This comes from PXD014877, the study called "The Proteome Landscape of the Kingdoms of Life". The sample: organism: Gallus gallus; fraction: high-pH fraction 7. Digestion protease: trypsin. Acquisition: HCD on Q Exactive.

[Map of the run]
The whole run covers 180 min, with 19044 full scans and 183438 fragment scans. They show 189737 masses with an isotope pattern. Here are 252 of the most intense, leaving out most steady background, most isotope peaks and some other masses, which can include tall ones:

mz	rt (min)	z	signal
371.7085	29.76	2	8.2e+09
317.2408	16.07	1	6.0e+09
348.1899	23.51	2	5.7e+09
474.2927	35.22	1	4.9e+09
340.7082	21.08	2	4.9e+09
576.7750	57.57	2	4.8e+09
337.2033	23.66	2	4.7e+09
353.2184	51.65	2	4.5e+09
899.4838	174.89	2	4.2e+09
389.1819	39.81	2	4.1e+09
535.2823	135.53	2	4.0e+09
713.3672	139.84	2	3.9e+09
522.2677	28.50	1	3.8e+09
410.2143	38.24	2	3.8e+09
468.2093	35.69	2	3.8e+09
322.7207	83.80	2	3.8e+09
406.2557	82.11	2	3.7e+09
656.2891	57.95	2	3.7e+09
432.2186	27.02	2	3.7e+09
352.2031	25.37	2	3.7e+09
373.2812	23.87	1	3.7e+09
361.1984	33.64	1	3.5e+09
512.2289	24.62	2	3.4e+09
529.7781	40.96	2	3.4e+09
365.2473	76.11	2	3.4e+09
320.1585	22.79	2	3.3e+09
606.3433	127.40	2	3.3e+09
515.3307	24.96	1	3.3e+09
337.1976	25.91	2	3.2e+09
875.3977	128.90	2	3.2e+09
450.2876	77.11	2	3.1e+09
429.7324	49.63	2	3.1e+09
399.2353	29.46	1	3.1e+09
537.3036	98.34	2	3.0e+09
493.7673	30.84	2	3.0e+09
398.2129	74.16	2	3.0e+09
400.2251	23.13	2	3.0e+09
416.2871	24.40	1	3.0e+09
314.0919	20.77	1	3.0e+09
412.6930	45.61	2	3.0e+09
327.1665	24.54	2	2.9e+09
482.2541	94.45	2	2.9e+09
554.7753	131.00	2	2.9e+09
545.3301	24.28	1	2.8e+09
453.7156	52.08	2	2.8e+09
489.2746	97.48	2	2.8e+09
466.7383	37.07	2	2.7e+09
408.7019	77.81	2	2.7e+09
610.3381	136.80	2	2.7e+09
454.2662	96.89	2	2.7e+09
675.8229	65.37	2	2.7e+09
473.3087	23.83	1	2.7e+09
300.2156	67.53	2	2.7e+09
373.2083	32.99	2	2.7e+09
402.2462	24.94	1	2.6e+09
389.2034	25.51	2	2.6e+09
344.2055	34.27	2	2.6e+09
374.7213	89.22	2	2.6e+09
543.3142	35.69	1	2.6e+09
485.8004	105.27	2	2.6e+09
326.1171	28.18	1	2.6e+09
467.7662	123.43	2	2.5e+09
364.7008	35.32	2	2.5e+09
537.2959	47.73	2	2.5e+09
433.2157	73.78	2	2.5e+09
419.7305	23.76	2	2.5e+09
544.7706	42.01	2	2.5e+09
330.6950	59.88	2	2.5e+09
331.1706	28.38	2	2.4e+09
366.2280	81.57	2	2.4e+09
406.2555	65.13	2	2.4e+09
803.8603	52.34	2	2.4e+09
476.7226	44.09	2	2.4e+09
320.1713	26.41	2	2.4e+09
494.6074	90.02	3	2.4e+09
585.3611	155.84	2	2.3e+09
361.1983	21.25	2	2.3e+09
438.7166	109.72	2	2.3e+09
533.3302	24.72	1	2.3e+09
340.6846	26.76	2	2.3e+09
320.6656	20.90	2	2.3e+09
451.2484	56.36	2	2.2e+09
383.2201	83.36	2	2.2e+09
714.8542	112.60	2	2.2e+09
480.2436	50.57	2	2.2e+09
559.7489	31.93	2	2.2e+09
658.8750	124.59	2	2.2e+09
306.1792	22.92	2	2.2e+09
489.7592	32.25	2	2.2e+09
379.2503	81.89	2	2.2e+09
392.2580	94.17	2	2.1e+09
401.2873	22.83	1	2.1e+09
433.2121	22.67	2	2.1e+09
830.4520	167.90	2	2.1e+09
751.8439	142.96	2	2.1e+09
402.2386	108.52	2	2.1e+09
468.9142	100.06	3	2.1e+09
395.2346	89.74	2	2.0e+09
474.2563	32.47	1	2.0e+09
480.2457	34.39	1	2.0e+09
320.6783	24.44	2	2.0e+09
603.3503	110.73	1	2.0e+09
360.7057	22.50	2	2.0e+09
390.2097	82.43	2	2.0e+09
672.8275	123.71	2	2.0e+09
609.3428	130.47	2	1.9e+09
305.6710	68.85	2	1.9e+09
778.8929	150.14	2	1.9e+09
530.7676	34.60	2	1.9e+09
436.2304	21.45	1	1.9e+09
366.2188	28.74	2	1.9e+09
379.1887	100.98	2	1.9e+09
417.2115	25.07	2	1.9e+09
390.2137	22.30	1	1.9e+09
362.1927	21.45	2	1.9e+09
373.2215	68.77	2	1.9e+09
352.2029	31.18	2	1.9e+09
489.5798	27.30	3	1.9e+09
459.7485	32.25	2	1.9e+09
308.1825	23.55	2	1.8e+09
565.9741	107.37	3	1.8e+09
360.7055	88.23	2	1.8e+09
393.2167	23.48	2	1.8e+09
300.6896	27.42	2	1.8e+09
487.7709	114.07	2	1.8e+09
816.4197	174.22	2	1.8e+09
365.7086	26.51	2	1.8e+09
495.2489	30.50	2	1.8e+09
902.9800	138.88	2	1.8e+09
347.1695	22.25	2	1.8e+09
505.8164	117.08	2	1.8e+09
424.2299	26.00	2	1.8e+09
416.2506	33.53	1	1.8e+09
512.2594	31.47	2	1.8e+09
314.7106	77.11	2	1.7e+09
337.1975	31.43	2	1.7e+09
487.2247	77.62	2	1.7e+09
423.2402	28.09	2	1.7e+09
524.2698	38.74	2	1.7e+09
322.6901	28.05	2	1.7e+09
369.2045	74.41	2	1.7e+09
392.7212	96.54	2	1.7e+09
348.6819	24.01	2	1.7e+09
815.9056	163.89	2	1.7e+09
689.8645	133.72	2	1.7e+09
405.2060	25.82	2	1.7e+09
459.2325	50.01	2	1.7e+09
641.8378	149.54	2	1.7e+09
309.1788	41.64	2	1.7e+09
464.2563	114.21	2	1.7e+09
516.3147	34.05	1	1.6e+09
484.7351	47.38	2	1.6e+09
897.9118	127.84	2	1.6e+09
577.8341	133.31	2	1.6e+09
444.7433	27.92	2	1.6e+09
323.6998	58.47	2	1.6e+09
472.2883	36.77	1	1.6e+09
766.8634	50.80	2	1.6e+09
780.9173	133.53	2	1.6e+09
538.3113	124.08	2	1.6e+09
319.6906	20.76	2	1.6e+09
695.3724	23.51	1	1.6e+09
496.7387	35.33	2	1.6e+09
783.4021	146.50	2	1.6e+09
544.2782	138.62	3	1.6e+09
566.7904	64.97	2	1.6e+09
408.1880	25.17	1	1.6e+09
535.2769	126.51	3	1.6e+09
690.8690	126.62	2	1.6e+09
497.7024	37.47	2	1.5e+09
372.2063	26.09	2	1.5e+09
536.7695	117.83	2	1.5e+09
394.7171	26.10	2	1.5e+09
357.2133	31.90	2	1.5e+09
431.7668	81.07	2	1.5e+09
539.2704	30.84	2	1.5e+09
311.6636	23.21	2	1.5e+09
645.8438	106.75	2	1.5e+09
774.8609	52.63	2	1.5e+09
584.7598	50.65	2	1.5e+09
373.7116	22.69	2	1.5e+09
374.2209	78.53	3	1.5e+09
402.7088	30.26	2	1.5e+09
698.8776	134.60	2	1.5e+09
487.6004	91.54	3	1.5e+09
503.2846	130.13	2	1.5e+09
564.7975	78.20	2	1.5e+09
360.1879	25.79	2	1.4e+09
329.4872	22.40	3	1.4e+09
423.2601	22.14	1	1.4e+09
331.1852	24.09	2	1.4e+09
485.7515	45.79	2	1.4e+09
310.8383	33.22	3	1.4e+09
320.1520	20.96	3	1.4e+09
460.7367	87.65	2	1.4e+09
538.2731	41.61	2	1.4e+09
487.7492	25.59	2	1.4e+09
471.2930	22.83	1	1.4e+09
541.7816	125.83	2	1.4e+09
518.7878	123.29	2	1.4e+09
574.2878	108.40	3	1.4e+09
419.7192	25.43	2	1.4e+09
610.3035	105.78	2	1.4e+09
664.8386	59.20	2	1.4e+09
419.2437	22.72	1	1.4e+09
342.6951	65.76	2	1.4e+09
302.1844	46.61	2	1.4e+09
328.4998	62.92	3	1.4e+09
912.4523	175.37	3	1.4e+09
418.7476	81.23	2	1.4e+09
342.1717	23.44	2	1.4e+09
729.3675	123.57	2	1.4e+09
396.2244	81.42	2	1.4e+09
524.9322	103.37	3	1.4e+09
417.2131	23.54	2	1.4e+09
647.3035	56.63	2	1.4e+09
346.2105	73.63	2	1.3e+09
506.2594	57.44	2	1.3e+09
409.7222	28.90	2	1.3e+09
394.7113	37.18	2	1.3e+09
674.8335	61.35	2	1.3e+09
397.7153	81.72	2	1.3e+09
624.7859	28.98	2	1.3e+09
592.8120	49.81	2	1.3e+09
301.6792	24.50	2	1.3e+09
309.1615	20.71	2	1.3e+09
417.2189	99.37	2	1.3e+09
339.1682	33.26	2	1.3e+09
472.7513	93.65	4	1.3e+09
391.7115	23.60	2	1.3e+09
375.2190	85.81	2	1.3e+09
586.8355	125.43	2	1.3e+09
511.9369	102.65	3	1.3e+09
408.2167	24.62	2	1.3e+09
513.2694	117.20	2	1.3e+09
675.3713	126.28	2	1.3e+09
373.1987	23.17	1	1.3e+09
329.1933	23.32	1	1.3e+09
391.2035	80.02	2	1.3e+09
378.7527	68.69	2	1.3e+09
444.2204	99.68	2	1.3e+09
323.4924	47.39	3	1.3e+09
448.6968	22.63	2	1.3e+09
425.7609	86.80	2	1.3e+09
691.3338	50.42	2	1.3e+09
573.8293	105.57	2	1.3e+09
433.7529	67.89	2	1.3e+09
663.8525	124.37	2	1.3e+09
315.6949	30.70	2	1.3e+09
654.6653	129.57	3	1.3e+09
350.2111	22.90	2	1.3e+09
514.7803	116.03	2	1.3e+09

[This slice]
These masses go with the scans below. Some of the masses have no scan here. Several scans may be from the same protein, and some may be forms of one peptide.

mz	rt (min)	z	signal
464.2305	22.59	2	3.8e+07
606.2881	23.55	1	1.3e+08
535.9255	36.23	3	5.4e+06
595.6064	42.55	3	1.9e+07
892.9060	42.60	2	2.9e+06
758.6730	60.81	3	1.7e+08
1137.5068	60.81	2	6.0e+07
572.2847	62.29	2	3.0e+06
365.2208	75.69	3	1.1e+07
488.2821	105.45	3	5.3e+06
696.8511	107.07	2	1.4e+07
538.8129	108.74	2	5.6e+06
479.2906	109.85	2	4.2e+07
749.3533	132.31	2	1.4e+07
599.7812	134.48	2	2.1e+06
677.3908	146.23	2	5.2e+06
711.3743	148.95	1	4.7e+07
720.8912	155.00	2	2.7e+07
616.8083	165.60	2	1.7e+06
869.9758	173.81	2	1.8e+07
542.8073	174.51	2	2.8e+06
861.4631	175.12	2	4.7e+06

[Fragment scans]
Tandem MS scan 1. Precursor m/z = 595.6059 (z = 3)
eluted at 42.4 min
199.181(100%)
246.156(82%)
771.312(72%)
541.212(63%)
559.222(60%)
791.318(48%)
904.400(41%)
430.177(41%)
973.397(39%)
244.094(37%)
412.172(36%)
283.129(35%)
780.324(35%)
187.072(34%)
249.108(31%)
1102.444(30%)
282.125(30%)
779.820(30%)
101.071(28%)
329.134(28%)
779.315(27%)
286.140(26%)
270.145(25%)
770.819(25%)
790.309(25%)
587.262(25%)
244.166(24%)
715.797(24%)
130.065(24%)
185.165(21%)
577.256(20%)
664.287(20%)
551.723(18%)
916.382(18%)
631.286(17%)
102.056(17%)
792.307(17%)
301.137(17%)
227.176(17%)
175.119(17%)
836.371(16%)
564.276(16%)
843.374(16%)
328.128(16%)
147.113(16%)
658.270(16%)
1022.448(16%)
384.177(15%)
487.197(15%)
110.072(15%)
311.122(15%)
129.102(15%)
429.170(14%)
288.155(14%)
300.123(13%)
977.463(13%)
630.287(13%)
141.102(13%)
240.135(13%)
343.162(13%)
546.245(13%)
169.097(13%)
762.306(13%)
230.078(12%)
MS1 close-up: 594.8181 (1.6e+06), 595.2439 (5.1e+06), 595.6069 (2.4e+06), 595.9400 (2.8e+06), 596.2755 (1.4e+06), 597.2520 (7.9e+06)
Assignment: IIQDNVEGHDSSEDAR (secure, 99%)
Source protein: RNA exonuclease 1 homolog (REXO1, A0A8V1AIJ8)
Ion assignments:
  199.181 a2
  246.156 y2
  771.312 y14-NH3(2+)
  973.397 y9
  780.324 y14(2+) 13C
  1102.444 y10
  779.820 y14(2+)
  101.071 immonium Q
  779.315 y7
  286.140 VEG internal
  770.819 y14-H2O(2+)
  715.797 y13(2+)
  577.256 y5
  664.287 y6
  551.723 y10(2+)
  916.382 y8
  102.056 immonium E
  227.176 b2
  175.119 y1
  836.371 y15(2+)
  658.270 y12(2+)
  487.197 y9(2+)
  110.072 immonium H
  343.162 NVE internal

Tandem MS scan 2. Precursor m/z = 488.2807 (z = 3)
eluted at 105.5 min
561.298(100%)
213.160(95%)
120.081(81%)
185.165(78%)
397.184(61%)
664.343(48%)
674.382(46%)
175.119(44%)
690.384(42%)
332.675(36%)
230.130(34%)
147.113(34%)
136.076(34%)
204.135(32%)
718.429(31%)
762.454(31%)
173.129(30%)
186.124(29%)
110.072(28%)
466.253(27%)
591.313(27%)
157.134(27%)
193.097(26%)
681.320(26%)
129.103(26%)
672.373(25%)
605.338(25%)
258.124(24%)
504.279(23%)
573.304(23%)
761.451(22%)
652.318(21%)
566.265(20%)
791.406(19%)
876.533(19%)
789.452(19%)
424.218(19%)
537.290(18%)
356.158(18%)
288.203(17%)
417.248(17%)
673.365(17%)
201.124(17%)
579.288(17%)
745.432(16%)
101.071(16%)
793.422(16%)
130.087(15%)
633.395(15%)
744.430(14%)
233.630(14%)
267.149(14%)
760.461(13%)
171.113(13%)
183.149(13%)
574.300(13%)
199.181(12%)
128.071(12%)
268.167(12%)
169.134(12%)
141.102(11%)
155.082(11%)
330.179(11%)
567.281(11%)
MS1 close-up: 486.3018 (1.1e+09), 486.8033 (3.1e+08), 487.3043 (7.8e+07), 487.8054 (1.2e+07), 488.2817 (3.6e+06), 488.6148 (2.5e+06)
Assignment: (+57.02)-EYKLVVLGSGGVGK (outside chance, 30%); EYK(+57.02)IVVLGSGGVGK (outside chance, 25%); (+57.02)-EYKLVVIGSGGVGK (outside chance, 10%)
Source protein: Ras-related protein Rap-1b (RAP1B, Q5ZHX1) (or a close relative), if the peptide is right
Ion assignments for the first candidate:
  561.298 y7
  674.382 y8
  690.384 b5
  147.113 y1
  136.076 immonium Y
  204.135 y2
  186.124 y2-H2O
  591.313 b4
  129.103 y1-H2O
  672.373 b5-H2O
  504.279 y6
  573.304 b4-H2O
  789.452 b6
  417.248 y5
  130.087 y1-NH3

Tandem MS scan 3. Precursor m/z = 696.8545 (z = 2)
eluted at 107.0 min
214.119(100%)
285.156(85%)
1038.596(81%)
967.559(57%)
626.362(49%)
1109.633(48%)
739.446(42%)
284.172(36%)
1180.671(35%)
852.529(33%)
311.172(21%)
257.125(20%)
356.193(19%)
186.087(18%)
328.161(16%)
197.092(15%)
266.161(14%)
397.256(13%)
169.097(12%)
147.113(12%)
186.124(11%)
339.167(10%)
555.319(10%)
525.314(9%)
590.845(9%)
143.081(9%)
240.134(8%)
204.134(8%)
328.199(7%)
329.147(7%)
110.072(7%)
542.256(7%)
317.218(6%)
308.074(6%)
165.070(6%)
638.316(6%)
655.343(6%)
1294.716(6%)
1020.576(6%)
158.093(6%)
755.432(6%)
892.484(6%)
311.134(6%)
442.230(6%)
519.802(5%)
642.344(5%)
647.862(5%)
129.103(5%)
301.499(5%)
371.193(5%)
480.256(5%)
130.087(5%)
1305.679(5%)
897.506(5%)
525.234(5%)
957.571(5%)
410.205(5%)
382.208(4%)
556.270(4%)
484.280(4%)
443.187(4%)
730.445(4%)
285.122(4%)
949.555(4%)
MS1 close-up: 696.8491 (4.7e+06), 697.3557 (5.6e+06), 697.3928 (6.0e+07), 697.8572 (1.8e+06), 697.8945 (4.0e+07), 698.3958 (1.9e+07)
Assignment: M(+15.99)C(+57.02)QNLNVSLLGK (probable, 90%)
Source protein: Nucleotide binding protein 1 (NUBP1, A0A8V0ZAH6)
Ion assignments:
  147.113 y1
  186.124 y2-H2O
  204.134 y2
  317.218 y3
  308.074 b2
  129.103 y1-H2O
  130.087 y1-NH3
  957.571 y9
  730.445 y7
Apparently also in the isolation window: VNAAADLITQIHK (2+), giving b2 214.119, y2 284.172, b3 285.156, b4 356.193, y3 397.256, y4 525.314, b6 542.256, y5 626.362, b7 655.343, y6 739.446, y7 852.529, y8 967.559, y9 1038.596, y10 1109.633, y11 1180.671, y12 1294.716

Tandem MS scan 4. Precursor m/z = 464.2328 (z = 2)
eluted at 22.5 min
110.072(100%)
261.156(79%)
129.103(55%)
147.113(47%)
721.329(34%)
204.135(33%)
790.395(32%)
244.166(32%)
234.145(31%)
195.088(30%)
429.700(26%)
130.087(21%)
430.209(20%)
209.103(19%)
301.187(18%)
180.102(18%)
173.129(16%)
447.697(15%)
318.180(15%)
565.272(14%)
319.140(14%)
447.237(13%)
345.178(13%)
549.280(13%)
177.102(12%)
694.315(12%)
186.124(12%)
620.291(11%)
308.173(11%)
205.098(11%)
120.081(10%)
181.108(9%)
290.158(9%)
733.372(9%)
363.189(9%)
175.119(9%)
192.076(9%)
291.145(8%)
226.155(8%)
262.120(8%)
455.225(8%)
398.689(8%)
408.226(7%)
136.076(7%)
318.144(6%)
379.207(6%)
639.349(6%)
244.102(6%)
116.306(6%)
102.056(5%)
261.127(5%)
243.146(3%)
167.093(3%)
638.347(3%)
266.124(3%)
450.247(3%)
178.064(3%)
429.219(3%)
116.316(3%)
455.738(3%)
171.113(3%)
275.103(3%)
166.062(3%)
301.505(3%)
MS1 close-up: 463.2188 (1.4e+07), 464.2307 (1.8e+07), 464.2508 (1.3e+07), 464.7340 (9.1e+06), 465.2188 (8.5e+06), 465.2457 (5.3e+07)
Assignment: HGLAADESK (probable, 90%)
Source protein: Nucleotide binding protein 1 (NUBP1, A0A8V0ZAH6)
Ion assignments:
  110.072 immonium H
  129.103 y1-H2O
  147.113 y1
  790.395 y8
  234.145 y2
  195.088 b2
  130.087 y1-NH3
  565.272 b6
  345.178 y3-H2O
  694.315 b7
  620.291 y6
  308.173 b3
  290.158 b3-H2O
  733.372 y7
  363.189 y3
  455.225 parent-H2O(2+)
  379.207 b4
  102.056 immonium E
  167.093 a2
  266.124 y5-H2O(2+)
  450.247 b5

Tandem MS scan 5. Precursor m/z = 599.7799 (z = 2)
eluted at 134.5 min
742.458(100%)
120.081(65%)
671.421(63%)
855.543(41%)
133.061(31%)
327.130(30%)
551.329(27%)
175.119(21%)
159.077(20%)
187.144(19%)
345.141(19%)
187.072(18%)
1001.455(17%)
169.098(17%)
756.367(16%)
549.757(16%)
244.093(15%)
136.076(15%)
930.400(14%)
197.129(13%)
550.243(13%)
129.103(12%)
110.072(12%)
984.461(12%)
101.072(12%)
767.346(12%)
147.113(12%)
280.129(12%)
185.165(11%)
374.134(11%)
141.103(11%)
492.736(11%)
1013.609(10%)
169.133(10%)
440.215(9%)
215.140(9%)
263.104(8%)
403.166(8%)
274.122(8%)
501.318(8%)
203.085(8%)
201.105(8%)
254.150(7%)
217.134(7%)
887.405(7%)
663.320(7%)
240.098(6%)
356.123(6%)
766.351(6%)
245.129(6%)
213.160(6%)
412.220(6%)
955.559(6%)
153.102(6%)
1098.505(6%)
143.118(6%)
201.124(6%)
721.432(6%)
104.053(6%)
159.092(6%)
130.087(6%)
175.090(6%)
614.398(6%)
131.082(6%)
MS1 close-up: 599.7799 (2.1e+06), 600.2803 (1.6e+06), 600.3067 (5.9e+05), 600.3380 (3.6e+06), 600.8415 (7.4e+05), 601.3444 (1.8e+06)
Assignment: MAAEFIQQFN (probable, 95%)
Source protein: Vesicle-fusing ATPase (NSF, P46459, Homo sapiens)
Ion assignments:
  120.081 immonium F
  133.061 y1
  101.072 immonium Q
  280.129 y2
  263.104 y2-NH3
  403.166 b4
  274.122 b3
  203.085 b2
  663.320 b6
  104.053 immonium M
  175.090 a2

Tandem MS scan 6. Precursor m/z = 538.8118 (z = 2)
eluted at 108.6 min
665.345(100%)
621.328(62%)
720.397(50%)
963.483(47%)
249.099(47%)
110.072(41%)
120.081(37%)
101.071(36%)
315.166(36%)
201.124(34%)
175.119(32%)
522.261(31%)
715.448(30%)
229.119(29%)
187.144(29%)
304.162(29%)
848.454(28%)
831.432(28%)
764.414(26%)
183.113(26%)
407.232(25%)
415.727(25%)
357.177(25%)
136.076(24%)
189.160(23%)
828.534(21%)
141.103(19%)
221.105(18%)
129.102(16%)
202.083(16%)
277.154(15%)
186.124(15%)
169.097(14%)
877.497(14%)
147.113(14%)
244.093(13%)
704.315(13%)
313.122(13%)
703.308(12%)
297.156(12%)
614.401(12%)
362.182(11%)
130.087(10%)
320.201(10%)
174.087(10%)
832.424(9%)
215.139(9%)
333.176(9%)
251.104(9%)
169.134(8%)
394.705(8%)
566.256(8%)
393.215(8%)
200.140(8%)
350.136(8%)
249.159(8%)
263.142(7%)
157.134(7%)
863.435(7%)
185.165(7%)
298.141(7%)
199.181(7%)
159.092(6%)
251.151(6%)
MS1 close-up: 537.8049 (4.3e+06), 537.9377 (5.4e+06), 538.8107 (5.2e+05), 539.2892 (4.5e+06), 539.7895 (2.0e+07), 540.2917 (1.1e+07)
Assignment: (-17.03)-QHLTNVLIR (probable, 95%)
Source protein: Tetratricopeptide repeat protein 7A (TTC7A, E1C895)
Ion assignments:
  249.099 b2
  110.072 immonium H
  101.071 immonium Q
  175.119 y1
  715.448 y6
  828.534 y7
  221.105 a2
  614.401 y5
  362.182 b3

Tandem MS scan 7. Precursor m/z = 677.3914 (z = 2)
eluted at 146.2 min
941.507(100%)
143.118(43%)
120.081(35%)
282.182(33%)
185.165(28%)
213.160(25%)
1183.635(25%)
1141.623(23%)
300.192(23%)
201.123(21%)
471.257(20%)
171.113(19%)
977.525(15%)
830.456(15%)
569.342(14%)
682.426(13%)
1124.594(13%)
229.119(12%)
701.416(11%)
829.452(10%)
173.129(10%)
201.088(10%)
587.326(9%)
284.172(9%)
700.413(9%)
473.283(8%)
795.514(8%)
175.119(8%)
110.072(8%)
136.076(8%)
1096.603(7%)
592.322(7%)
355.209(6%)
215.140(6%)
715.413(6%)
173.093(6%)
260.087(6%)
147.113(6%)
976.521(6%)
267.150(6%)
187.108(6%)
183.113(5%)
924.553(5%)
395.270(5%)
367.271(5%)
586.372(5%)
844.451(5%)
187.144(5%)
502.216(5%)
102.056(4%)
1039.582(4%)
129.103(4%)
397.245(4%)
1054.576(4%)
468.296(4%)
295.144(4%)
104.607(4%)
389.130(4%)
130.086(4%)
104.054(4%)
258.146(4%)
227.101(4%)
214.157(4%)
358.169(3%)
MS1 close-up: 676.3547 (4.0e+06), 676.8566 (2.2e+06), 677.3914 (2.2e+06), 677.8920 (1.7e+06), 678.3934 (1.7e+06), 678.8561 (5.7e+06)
Assignment: LVSLPEEIGQLR (secure, 99%)
Source protein: Leucine rich repeats and calponin homology domain containing 3 (Lrch3, D3ZWD1, Rattus norvegicus)
Ion assignments:
  941.507 y8
  143.118 IG-CO internal
  282.182 b3-H2O
  185.165 a2
  213.160 b2
  1141.623 y10
  300.192 b3
  201.123 SL internal
  471.257 y8(2+)
  171.113 IG internal
  569.342 y5-NH3
  1124.594 y10-NH3
  173.129 SL-CO internal
  473.283 y4
  175.119 y1
  715.413 y6
  187.108 VS internal
  183.113 SL-H2O internal
  395.270 b4-H2O
  586.372 y5
  844.451 y7
  102.056 immonium E
  397.245 VSLP internal
  227.101 PE internal

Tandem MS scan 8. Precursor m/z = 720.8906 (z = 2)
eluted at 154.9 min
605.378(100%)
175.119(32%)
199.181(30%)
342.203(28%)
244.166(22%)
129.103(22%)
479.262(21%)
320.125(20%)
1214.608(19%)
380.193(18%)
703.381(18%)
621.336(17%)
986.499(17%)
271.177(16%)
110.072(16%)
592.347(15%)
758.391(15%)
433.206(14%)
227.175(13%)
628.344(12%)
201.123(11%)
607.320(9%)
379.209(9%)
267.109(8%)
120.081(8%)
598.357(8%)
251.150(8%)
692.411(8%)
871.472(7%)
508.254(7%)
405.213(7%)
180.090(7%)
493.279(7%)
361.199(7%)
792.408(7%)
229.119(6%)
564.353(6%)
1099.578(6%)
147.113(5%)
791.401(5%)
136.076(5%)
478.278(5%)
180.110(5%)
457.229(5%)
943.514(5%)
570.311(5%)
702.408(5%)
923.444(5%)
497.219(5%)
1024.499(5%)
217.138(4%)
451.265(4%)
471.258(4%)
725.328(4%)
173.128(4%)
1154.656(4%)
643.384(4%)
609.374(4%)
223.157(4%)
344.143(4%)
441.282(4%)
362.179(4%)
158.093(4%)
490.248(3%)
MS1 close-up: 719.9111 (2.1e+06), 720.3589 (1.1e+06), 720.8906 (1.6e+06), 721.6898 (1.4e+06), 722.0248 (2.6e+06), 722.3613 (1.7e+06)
Assignment: LLDIDIC(+57.02)GPSIPK (secure, 99%)
Source protein: Nucleotide binding protein 1 (NUBP1, A0A8V0ZAH6)
Ion assignments:
  199.181 a2
  342.203 b3
  244.166 y2
  129.103 y1-H2O
  1214.608 y11
  986.499 y9
  758.391 y7
  227.175 b2
  598.357 y6
  871.472 y8
  1099.578 y10
  147.113 y1
  457.229 LDID internal
  570.311 b5
  344.143 DID internal

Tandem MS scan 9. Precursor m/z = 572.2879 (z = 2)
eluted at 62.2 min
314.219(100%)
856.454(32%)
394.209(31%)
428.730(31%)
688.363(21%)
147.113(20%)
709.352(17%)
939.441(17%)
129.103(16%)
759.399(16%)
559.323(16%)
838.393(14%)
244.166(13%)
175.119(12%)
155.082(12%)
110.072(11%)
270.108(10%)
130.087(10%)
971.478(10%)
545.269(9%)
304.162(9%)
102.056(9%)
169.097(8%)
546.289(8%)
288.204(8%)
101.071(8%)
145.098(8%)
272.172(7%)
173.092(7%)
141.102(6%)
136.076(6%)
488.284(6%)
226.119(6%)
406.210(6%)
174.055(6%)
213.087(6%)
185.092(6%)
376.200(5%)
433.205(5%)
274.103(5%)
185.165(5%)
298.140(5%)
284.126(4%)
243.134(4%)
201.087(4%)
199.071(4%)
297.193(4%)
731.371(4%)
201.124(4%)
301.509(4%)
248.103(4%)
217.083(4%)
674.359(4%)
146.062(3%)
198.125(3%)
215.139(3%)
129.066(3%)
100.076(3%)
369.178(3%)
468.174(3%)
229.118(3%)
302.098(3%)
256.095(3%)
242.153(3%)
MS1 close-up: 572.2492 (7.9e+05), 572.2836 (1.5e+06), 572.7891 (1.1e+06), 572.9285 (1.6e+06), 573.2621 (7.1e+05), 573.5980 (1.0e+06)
Assignment: ATDPAEAAELR (secure, 99%)
Source protein: Nucleotide binding protein 1 (NUBP1, A0A8V0ZAH6)
Ion assignments:
  856.454 y8
  428.730 y8(2+)
  688.363 y6
  759.399 y7
  559.323 y5
  175.119 y1
  155.082 b2-H2O
  270.108 b3-H2O
  971.478 y9
  102.056 immonium E
  288.204 y2
  145.098 a2
  173.092 b2
  488.284 y4
  298.140 PAE internal
  284.126 DPA internal
  369.178 PAEA internal

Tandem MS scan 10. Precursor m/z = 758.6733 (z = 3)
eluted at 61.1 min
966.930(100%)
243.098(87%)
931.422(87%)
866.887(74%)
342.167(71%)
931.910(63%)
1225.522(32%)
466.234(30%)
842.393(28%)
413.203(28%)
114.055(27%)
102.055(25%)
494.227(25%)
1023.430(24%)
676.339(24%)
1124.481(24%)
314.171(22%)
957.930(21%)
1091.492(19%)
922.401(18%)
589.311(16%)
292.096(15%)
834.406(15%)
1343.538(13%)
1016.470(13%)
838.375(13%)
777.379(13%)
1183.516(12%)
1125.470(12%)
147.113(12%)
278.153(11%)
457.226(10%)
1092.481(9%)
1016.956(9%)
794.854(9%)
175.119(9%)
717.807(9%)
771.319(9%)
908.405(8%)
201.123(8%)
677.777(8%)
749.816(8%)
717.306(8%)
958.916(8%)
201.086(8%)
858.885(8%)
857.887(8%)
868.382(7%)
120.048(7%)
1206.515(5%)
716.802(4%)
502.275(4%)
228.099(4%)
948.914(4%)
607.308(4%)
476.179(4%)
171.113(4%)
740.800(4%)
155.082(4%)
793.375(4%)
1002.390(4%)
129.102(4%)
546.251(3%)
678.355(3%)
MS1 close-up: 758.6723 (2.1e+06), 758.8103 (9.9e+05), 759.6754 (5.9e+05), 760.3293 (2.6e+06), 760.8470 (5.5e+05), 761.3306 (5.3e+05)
Assignment: (+42.01)-AEVAEGSRPEDC(+57.02)PGTSSAQAGR (secure, 99%)
Source protein: Nucleotide binding protein 1 (NUBP1, A0A8V0ZAH6)
Ion assignments:
  966.930 y19(2+)
  243.098 b2
  931.422 y18(2+)
  866.887 y17(2+)
  342.167 b3
  466.234 y10(2+)
  842.393 b8
  413.203 b4
  114.055 b1
  102.055 immonium E
  676.339 y7
  314.171 a3
  957.930 y19-H2O(2+)
  1091.492 y11
  922.401 b18(2+)
  589.311 y6
  834.406 y9
  1343.538 b12
  1016.470 y20(2+)
  838.375 y16(2+)
  777.379 y8
  1183.516 b11
  457.226 y10-H2O(2+)
  794.854 y15(2+)
  175.119 y1
  201.086 AE internal
  857.887 y17-H2O(2+)
  1206.515 y12
  716.802 y14(2+)
  502.275 y5
  171.113 VA internal
  740.800 b14-NH3(2+)
  155.082 PG internal
  546.251 y11(2+)

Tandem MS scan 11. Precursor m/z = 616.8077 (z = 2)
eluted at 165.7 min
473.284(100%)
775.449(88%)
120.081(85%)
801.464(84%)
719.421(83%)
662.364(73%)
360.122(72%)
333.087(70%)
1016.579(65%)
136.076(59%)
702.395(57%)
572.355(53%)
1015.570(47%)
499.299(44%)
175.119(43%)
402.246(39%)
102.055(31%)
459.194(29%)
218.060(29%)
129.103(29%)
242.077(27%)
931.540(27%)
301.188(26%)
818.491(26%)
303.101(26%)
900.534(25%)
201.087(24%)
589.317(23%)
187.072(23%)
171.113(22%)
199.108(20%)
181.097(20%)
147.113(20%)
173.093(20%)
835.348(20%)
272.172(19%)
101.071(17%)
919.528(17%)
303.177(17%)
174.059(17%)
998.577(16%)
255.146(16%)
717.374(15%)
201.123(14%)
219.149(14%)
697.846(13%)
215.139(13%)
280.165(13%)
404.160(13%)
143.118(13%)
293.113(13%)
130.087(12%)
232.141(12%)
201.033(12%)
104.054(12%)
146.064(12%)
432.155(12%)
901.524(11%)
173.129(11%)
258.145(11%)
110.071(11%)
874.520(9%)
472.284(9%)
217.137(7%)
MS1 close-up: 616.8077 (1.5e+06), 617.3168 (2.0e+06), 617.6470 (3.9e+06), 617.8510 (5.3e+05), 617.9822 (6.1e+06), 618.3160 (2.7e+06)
Assignment: GC(+57.02)DVVLDWLR (secure, 99%)
Source protein: LAS1 like ribosome biogenesis factor (LAS1L, A0A8V0YSK4)
Ion assignments:
  801.464 y6
  333.087 b3
  702.395 y5
  175.119 y1
  218.060 b2
  900.534 y7
  589.317 y4
  404.160 a4
  432.155 b4
Apparently also in the isolation window: AEYEGDGIPTVFVAVAGR (3+), giving b2 201.087, y2 232.141, y3 303.177, y4 402.246, y5 473.284, y6 572.355, y7 719.421, y8 818.491, b8 835.348

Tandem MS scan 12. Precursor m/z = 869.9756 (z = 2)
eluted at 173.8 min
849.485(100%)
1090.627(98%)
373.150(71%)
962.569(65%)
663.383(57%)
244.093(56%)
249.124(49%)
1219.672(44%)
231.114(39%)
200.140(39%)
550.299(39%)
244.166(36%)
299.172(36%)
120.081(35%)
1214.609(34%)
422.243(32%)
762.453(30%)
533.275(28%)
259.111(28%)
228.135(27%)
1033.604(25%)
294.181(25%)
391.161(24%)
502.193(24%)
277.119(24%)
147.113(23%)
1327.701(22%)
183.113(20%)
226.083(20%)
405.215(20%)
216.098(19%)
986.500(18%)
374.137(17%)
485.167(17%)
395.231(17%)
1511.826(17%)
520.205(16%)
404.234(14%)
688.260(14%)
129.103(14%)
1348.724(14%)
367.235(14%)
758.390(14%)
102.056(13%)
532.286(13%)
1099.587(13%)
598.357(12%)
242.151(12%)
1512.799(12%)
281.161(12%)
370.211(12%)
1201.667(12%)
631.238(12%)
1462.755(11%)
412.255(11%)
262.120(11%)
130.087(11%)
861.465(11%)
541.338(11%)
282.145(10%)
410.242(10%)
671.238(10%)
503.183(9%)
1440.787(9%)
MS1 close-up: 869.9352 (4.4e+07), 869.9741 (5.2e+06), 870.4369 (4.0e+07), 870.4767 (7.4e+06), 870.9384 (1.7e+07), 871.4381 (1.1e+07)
Relative to scan 8, this peptide measures about 298.17 Da heavier. The peaks in common include scan 8's y1, y2, y6, y7, y9, y10 and y11.
Assignment: QVALLDIDIC(+57.02)GPSIPK (secure, 99%)
Source protein: Nucleotide binding protein 1 (NUBP1, A0A8V0ZAH6)
Ion assignments:
  200.140 a2
  550.299 y10(2+)
  244.166 y2
  299.172 b3
  1214.609 y11
  228.135 b2
  147.113 y1
  1327.701 y12
  986.500 y9
  395.231 b4-NH3
  1511.826 y14
  129.103 y1-H2O
  758.390 y7
  1099.587 y10
  598.357 y6
  281.161 b3-H2O
  412.255 b4
  130.087 y1-NH3
  861.465 parent-NH3(2+)
  541.338 y5
  282.145 b3-NH3
  1440.787 y13
Apparently also in the isolation window: EFNEEGALSVLQQFK (2+), giving b2 277.119, y2 294.181, b3 391.161, y3 422.243, b4 520.205, y5 663.383, y6 762.453, y7 849.485, y8 962.569, y9 1033.604, y10 1090.627, y11 1219.672, y13 1462.755

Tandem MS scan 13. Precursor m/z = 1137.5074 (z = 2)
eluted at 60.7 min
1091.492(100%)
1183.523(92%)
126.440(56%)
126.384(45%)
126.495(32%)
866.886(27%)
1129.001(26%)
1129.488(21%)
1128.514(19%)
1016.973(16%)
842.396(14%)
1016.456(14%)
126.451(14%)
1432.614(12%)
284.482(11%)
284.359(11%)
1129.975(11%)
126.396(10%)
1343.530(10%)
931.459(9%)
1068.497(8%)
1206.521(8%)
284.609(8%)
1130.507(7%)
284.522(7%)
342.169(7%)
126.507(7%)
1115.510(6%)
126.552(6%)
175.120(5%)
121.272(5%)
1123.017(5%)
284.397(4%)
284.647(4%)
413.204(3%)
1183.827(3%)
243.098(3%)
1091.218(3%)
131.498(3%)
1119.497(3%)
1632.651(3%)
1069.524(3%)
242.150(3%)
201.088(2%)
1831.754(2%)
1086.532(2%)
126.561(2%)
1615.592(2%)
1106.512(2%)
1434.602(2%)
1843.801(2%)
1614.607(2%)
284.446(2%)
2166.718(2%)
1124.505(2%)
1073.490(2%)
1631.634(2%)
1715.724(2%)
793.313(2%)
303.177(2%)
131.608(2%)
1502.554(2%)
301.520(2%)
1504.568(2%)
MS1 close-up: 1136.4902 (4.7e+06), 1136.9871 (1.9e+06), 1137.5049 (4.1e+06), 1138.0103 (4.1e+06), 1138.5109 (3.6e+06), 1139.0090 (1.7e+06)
Same neutral mass as scan 10, in a different charge state and at about the same time. The peaks in common include scan 10's b4, b8, b11, y1, y11, y12, y17(2+) and y20(2+).
Assignment: (+42.01)-AEVAEGSRPEDC(+57.02)PGTSSAQAGR (secure, 99%)
Source protein: Nucleotide binding protein 1 (NUBP1, A0A8V0ZAH6)
Ion assignments:
  1091.492 y11
  1183.523 b11
  866.886 y17(2+)
  1129.001 parent-NH3(2+)
  1128.514 parent-H2O(2+)
  842.396 b8
  1016.456 y20(2+)
  1432.614 y14
  931.459 y10
  1068.497 b10
  1206.521 y12
  342.169 b3
  175.120 y1
  413.204 b4
  243.098 b2
  201.088 AE internal
  1843.801 b18
  1073.490 y11-H2O
  1715.724 y17-NH3
  303.177 y3

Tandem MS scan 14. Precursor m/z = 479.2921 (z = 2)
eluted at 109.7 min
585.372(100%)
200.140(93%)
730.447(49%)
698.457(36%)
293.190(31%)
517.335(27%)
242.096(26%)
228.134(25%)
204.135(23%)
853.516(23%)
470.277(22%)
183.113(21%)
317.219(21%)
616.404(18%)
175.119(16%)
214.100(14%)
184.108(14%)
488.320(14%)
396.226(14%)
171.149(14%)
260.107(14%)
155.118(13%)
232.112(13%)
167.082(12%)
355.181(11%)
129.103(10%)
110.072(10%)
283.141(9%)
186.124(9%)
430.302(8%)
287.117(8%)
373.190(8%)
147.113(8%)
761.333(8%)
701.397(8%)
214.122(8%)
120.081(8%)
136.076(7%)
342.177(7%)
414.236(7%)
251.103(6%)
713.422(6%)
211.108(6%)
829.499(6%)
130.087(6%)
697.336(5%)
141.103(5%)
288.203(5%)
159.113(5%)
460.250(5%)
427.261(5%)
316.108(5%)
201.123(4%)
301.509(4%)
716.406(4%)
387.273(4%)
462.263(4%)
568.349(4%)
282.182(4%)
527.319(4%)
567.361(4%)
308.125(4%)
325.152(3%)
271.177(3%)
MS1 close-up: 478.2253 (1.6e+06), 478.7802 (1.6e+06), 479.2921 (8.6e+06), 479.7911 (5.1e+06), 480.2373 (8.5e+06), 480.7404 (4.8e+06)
Against scan 3, this peptide measures about 435.12 Da lighter. Shared peaks include scan 3's y1, y2, y3 and y7.
Assignment: NLNVSLLGK (secure, 99%)
Source protein: Nucleotide binding protein 1 (NUBP1, A0A8V0ZAH6)
Ion assignments:
  200.140 a2
  730.447 y7
  517.335 y5
  228.134 b2
  204.135 y2
  317.219 y3
  616.404 y6
  129.103 y1-H2O
  186.124 y2-H2O
  430.302 y4
  147.113 y1
  342.177 b3
  414.236 LNVS internal
  713.422 y7-NH3
  211.108 b2-NH3
  130.087 y1-NH3
  325.152 b3-NH3

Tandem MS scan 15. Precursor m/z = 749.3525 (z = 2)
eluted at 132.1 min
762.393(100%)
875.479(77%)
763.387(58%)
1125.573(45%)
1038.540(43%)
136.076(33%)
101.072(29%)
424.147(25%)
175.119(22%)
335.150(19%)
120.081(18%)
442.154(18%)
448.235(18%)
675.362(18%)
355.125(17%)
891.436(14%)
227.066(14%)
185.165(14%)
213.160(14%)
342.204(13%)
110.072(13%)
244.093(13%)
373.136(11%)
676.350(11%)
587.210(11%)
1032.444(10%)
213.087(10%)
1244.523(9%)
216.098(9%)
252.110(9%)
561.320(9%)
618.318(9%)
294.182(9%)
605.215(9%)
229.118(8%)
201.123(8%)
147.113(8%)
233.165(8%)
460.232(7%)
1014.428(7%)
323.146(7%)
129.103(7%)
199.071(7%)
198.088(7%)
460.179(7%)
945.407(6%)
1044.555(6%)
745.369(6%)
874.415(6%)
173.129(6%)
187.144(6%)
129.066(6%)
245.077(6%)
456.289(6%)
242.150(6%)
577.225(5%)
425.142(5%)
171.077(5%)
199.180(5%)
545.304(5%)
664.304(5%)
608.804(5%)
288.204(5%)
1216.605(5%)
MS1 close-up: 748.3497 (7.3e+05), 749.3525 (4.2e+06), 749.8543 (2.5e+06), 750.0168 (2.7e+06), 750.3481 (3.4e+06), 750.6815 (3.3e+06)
Assignment: EDQSYISNLLC(+57.02)R (secure, 99%)
Source protein: Tetratricopeptide repeat protein 7A (TTC7A, E1C895)
Ion assignments:
  762.393 y6
  875.479 y7
  1125.573 y9
  1038.540 y8
  136.076 immonium Y
  101.072 immonium Q
  175.119 y1
  335.150 y2
  442.154 b4-H2O
  448.235 y3
  675.362 y5
  355.125 b3-H2O
  227.066 b2-H2O
  244.093 DQ internal
  373.136 b3
  216.098 QS internal
  561.320 y4
  618.318 y10-H2O(2+)
  201.123 IS internal
  198.088 QS-H2O internal
  745.369 y6-NH3
  173.129 IS-CO internal
  245.077 b2
Apparently also in the isolation window: IFC(+57.02)C(+57.02)HGGLSPDLQSMEQIR (3+), giving y2 288.204, y4 545.304, y5 676.350, y7 891.436, b8 945.407, b9 1032.444, y10 1216.605, b11 1244.523

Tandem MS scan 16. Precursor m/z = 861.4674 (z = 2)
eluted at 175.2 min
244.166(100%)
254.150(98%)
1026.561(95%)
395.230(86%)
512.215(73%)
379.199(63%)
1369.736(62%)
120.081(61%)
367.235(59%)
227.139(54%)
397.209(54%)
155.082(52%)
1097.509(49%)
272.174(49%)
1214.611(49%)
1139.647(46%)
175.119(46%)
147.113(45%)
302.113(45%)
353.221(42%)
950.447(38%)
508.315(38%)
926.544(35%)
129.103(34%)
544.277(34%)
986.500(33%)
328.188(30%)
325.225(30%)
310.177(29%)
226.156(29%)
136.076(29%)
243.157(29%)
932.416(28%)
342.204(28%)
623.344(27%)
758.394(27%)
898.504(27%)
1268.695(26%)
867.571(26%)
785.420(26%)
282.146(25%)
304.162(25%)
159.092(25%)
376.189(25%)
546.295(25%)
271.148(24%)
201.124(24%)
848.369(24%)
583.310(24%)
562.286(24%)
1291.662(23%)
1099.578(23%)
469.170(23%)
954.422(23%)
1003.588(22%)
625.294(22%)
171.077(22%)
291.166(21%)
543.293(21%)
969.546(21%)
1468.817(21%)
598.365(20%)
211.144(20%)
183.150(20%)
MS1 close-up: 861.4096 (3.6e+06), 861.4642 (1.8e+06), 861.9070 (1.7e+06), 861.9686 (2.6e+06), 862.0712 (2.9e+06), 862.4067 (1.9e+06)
Against scan 12, the neutral mass is about 17.02 Da lighter. Recurring here: scan 12's y1, y2, y7, y9, y10 and y11. Shifted by that mass: that scan's b4 to 395.230.
Assignment: (-17.03)-QVALLDIDIC(+57.02)GPSIPK (probable, 90%)
Source protein: Nucleotide binding protein 1 (NUBP1, A0A8V0ZAH6)
Ion assignments:
  244.166 y2
  254.150 a3
  395.230 b4
  367.235 a4
  227.139 y2-NH3
  1214.611 y11
  147.113 y1
  508.315 b5
  129.103 y1-H2O
  986.500 y9
  226.156 y2-H2O
  342.204 LLD internal
  623.344 b6
  758.394 y7
  282.146 b3
  1099.578 y10
Apparently also in the isolation window: PGVVTELGALLEAAEPR (2+), giving b2 155.082, y1 175.119, y2 272.174, b4 353.221, y5 543.293, b6 583.310, y7 785.420, y8 898.504, y9 969.546, y10 1026.561, y11 1139.647, y12 1268.695, y13 1369.736

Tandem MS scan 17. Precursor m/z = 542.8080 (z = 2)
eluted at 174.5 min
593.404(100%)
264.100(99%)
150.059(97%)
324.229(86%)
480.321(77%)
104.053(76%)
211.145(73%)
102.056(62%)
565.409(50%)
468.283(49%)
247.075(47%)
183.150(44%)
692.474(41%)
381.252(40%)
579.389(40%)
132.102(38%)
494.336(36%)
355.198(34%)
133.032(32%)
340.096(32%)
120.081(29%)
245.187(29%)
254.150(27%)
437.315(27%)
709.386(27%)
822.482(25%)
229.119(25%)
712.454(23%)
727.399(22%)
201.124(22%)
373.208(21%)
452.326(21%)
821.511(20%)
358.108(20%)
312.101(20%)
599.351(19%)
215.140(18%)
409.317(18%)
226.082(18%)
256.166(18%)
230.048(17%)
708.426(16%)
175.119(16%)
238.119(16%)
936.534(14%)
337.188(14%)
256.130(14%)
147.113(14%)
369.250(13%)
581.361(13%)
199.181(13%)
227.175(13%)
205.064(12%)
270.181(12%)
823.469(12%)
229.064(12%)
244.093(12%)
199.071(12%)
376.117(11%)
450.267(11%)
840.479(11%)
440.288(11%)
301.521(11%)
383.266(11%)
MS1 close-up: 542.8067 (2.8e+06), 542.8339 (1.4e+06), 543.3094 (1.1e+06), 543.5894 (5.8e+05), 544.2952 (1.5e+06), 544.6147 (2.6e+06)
Assignment: LPIIGVVENM (secure, 99%)
Source protein: Nucleotide binding protein 1 (NUBP1, A0A8V0ZAH6)
Ion assignments:
  593.404 b6
  264.100 y2
  150.059 y1
  324.229 b3
  480.321 PIIGV internal
  104.053 immonium M
  211.145 b2
  102.056 immonium E
  565.409 a6
  247.075 y2-NH3
  183.150 a2
  692.474 b7
  381.252 PIIG internal
  579.389 PIIGVV internal
  494.336 b5
  437.315 b4
  821.511 b8
  409.317 a4
  256.166 GVV internal
  369.250 IGVV internal
  270.181 IGV internal
  376.117 y3-NH3
  383.266 IIGV internal

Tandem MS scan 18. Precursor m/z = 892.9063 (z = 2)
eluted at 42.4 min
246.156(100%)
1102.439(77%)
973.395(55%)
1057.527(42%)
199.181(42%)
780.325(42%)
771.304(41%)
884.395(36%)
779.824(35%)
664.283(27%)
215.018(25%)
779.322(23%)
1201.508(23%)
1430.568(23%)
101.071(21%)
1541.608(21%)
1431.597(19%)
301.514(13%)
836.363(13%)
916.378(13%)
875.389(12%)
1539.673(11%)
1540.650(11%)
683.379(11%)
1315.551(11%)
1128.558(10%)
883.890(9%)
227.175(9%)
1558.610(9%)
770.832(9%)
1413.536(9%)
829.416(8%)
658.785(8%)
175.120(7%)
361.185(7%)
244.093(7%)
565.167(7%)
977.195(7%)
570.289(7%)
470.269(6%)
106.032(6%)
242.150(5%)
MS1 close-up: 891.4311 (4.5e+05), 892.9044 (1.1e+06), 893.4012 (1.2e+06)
Same neutral mass as scan 1, in a different charge state and at about the same time. Recurring here: scan 1's y2, y6, y7, y8, y9, y10, y14(2+) and y15(2+).
Assignment: IIQDNVEGHDSSEDAR (secure, 99%)
Source protein: RNA exonuclease 1 homolog (REXO1, A0A8V1AIJ8)
Ion assignments:
  246.156 y2
  1102.439 y10
  973.395 y9
  199.181 a2
  780.325 y14(2+) 13C
  771.304 y14-NH3(2+)
  884.395 parent-NH3(2+)
  779.824 y14(2+)
  664.283 y6
  779.322 y7
  1201.508 y11
  1430.568 y13
  101.071 immonium Q
  1541.608 y14-NH3
  836.363 y15(2+)
  916.378 y8
  1539.673 b14
  1540.650 y14-H2O
  683.379 b6
  1315.551 y12
  883.890 parent-H2O(2+)
  227.175 b2
  1558.610 y14
  1413.536 y13-NH3
  175.120 y1
  361.185 y3
  244.093 QD internal
  470.269 b4
  242.150 IQ internal

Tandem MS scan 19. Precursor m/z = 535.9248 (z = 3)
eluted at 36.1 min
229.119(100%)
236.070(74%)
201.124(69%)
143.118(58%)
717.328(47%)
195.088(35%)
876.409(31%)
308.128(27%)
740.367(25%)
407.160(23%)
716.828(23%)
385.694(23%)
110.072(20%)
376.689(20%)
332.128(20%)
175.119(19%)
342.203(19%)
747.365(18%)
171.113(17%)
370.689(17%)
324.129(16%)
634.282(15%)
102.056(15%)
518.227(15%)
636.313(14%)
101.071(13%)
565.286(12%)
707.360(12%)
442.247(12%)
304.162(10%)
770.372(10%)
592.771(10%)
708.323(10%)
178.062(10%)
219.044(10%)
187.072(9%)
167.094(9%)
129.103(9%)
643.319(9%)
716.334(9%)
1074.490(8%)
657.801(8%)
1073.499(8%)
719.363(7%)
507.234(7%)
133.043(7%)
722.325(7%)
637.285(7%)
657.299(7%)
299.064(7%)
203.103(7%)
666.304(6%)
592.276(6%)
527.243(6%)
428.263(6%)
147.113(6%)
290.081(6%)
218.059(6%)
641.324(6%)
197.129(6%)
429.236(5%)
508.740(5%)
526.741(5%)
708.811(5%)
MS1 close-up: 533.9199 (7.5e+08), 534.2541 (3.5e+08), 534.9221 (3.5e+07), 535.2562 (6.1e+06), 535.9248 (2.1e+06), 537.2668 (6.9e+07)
Assignment: no reliable match

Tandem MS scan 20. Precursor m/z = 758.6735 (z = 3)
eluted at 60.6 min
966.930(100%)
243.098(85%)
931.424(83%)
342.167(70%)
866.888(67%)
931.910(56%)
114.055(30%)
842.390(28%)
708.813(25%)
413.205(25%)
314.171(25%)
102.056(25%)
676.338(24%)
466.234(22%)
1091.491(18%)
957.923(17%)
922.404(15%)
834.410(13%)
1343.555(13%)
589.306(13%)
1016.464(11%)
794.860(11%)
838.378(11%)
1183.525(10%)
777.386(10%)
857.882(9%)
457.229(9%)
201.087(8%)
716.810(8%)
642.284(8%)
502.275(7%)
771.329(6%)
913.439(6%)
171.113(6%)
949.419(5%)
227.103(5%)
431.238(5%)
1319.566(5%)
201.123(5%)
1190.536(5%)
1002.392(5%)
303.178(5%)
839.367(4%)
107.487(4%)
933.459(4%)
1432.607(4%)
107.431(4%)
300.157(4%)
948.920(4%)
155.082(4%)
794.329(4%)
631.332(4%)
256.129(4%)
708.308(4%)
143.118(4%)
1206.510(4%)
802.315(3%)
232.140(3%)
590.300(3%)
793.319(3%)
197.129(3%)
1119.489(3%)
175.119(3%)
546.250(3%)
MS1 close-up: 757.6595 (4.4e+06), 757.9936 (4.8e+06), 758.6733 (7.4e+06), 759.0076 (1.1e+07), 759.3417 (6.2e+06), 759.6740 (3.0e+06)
The same precursor as scan 10. Recurring here: scan 10's y11(2+), y12, y14(2+), y15(2+), y16(2+), y17(2+), y19(2+) and y20(2+).
Assignment: (+42.01)-AEVAEGSRPEDC(+57.02)PGTSSAQAGR (secure, 99%)
Source protein: Nucleotide binding protein 1 (NUBP1, A0A8V0ZAH6)
Ion assignments:
  966.930 y19(2+)
  243.098 b2
  342.167 b3
  866.888 y17(2+)
  114.055 b1
  413.205 b4
  314.171 a3
  102.056 immonium E
  676.338 y7
  466.234 y10(2+)
  1091.491 y11
  957.923 y19-H2O(2+)
  834.410 y9
  1343.555 b12
  589.306 y6
  1016.464 y20(2+)
  794.860 y15(2+)
  838.378 y16(2+)
  1183.525 b11
  777.386 y8
  857.882 y17-H2O(2+)
  457.229 y10-H2O(2+)
  201.087 AE internal
  716.810 y14(2+)
  502.275 y5
  171.113 VA internal
  227.103 PE internal
  431.238 y4
  303.178 y3
  1432.607 y14
  300.157 EVA internal
  155.082 PG internal
  256.129 PGT internal
  143.118 VA-CO internal
  1206.510 y12
  232.140 y2
  175.119 y1
  546.250 y11(2+)

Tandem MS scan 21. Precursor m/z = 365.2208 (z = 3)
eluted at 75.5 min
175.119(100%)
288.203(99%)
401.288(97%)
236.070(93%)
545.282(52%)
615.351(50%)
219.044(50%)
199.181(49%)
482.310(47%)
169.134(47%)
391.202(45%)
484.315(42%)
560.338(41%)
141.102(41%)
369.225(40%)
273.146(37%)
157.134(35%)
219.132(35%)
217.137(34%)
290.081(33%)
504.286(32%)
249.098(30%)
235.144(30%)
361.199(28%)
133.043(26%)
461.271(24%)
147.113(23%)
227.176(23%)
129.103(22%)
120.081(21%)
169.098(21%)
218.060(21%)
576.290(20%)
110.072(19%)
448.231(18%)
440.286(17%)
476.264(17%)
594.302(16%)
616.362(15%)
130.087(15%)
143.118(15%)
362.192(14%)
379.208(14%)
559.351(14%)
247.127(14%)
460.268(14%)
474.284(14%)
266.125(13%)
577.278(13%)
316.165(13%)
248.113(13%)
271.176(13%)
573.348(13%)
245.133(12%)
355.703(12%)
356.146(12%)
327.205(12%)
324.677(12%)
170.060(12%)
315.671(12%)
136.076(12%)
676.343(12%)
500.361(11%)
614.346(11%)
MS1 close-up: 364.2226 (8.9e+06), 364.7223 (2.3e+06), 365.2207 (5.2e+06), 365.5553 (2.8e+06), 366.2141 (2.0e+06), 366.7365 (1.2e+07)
Compared with scan 6, the neutral mass is about 17.03 Da heavier. Shared peaks include that scan's y1. Moved by the same mass: that scan's b2 to 266.125, b3 to 379.208.
Assignment: QHLTNVLIR (secure, 99%)
Source protein: Tetratricopeptide repeat protein 7A (TTC7A, E1C895)
Ion assignments:
  175.119 y1
  288.203 y2
  401.288 y3
  249.098 b2-NH3
  361.199 b3-H2O
  576.290 b5-H2O
  110.072 immonium H
  440.286 NVLI internal
  594.302 b5
  379.208 b3
  460.268 b8(2+)
  266.125 b2
  577.278 b5-NH3
  248.113 b2-H2O
  271.176 y2-NH3
  327.205 NVL internal
  676.343 b6-NH3
  500.361 y4

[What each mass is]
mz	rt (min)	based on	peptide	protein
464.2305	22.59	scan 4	HGLAADESK	NUBP1
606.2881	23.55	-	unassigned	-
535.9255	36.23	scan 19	unassigned	-
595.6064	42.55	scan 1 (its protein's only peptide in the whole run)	IIQDNVEGHDSSEDAR	REXO1 (rests on one peptide)
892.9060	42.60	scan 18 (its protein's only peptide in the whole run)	IIQDNVEGHDSSEDAR	REXO1 (rests on one peptide)
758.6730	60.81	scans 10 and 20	(+42.01)-AEVAEGSRPEDC(+57.02)PGTSSAQAGR	NUBP1
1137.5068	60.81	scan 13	(+42.01)-AEVAEGSRPEDC(+57.02)PGTSSAQAGR	NUBP1
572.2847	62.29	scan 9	ATDPAEAAELR	NUBP1
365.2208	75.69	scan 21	QHLTNVLIR	TTC7A
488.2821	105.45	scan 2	(+57.02)-EYKLVVLGSGGVGK (only a guess)	RAP1B (or a close relative), if the peptide is right
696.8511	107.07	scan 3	M(+15.99)C(+57.02)QNLNVSLLGK	NUBP1
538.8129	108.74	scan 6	(-17.03)-QHLTNVLIR	TTC7A
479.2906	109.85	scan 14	NLNVSLLGK	NUBP1
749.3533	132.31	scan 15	EDQSYISNLLC(+57.02)R	TTC7A
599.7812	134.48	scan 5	MAAEFIQQFN	NSF
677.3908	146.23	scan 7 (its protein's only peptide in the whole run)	LVSLPEEIGQLR	Lrch3 (rests on one peptide)
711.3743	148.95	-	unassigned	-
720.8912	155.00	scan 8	LLDIDIC(+57.02)GPSIPK	NUBP1
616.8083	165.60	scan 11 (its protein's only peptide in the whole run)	GC(+57.02)DVVLDWLR	LAS1L (rests on one peptide)
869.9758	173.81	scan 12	QVALLDIDIC(+57.02)GPSIPK	NUBP1
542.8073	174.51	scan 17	LPIIGVVENM	NUBP1
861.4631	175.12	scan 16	(-17.03)-QVALLDIDIC(+57.02)GPSIPK	NUBP1

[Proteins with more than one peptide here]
- Scans 3, 4, 8, 9, 10, 12, 13, 14, 16, 17 and 20: 8 peptides of Nucleotide binding protein 1 (NUBP1, A0A8V0ZAH6). These scans cover residues 2-23, 42-52, 82-106, 226-235 and 260-271 of its 323 residues.
- Scans 6, 15 and 21: 2 peptides of Tetratricopeptide repeat protein 7A (TTC7A, E1C895). These scans cover residues 97-105 and 310-321 of its 854 residues.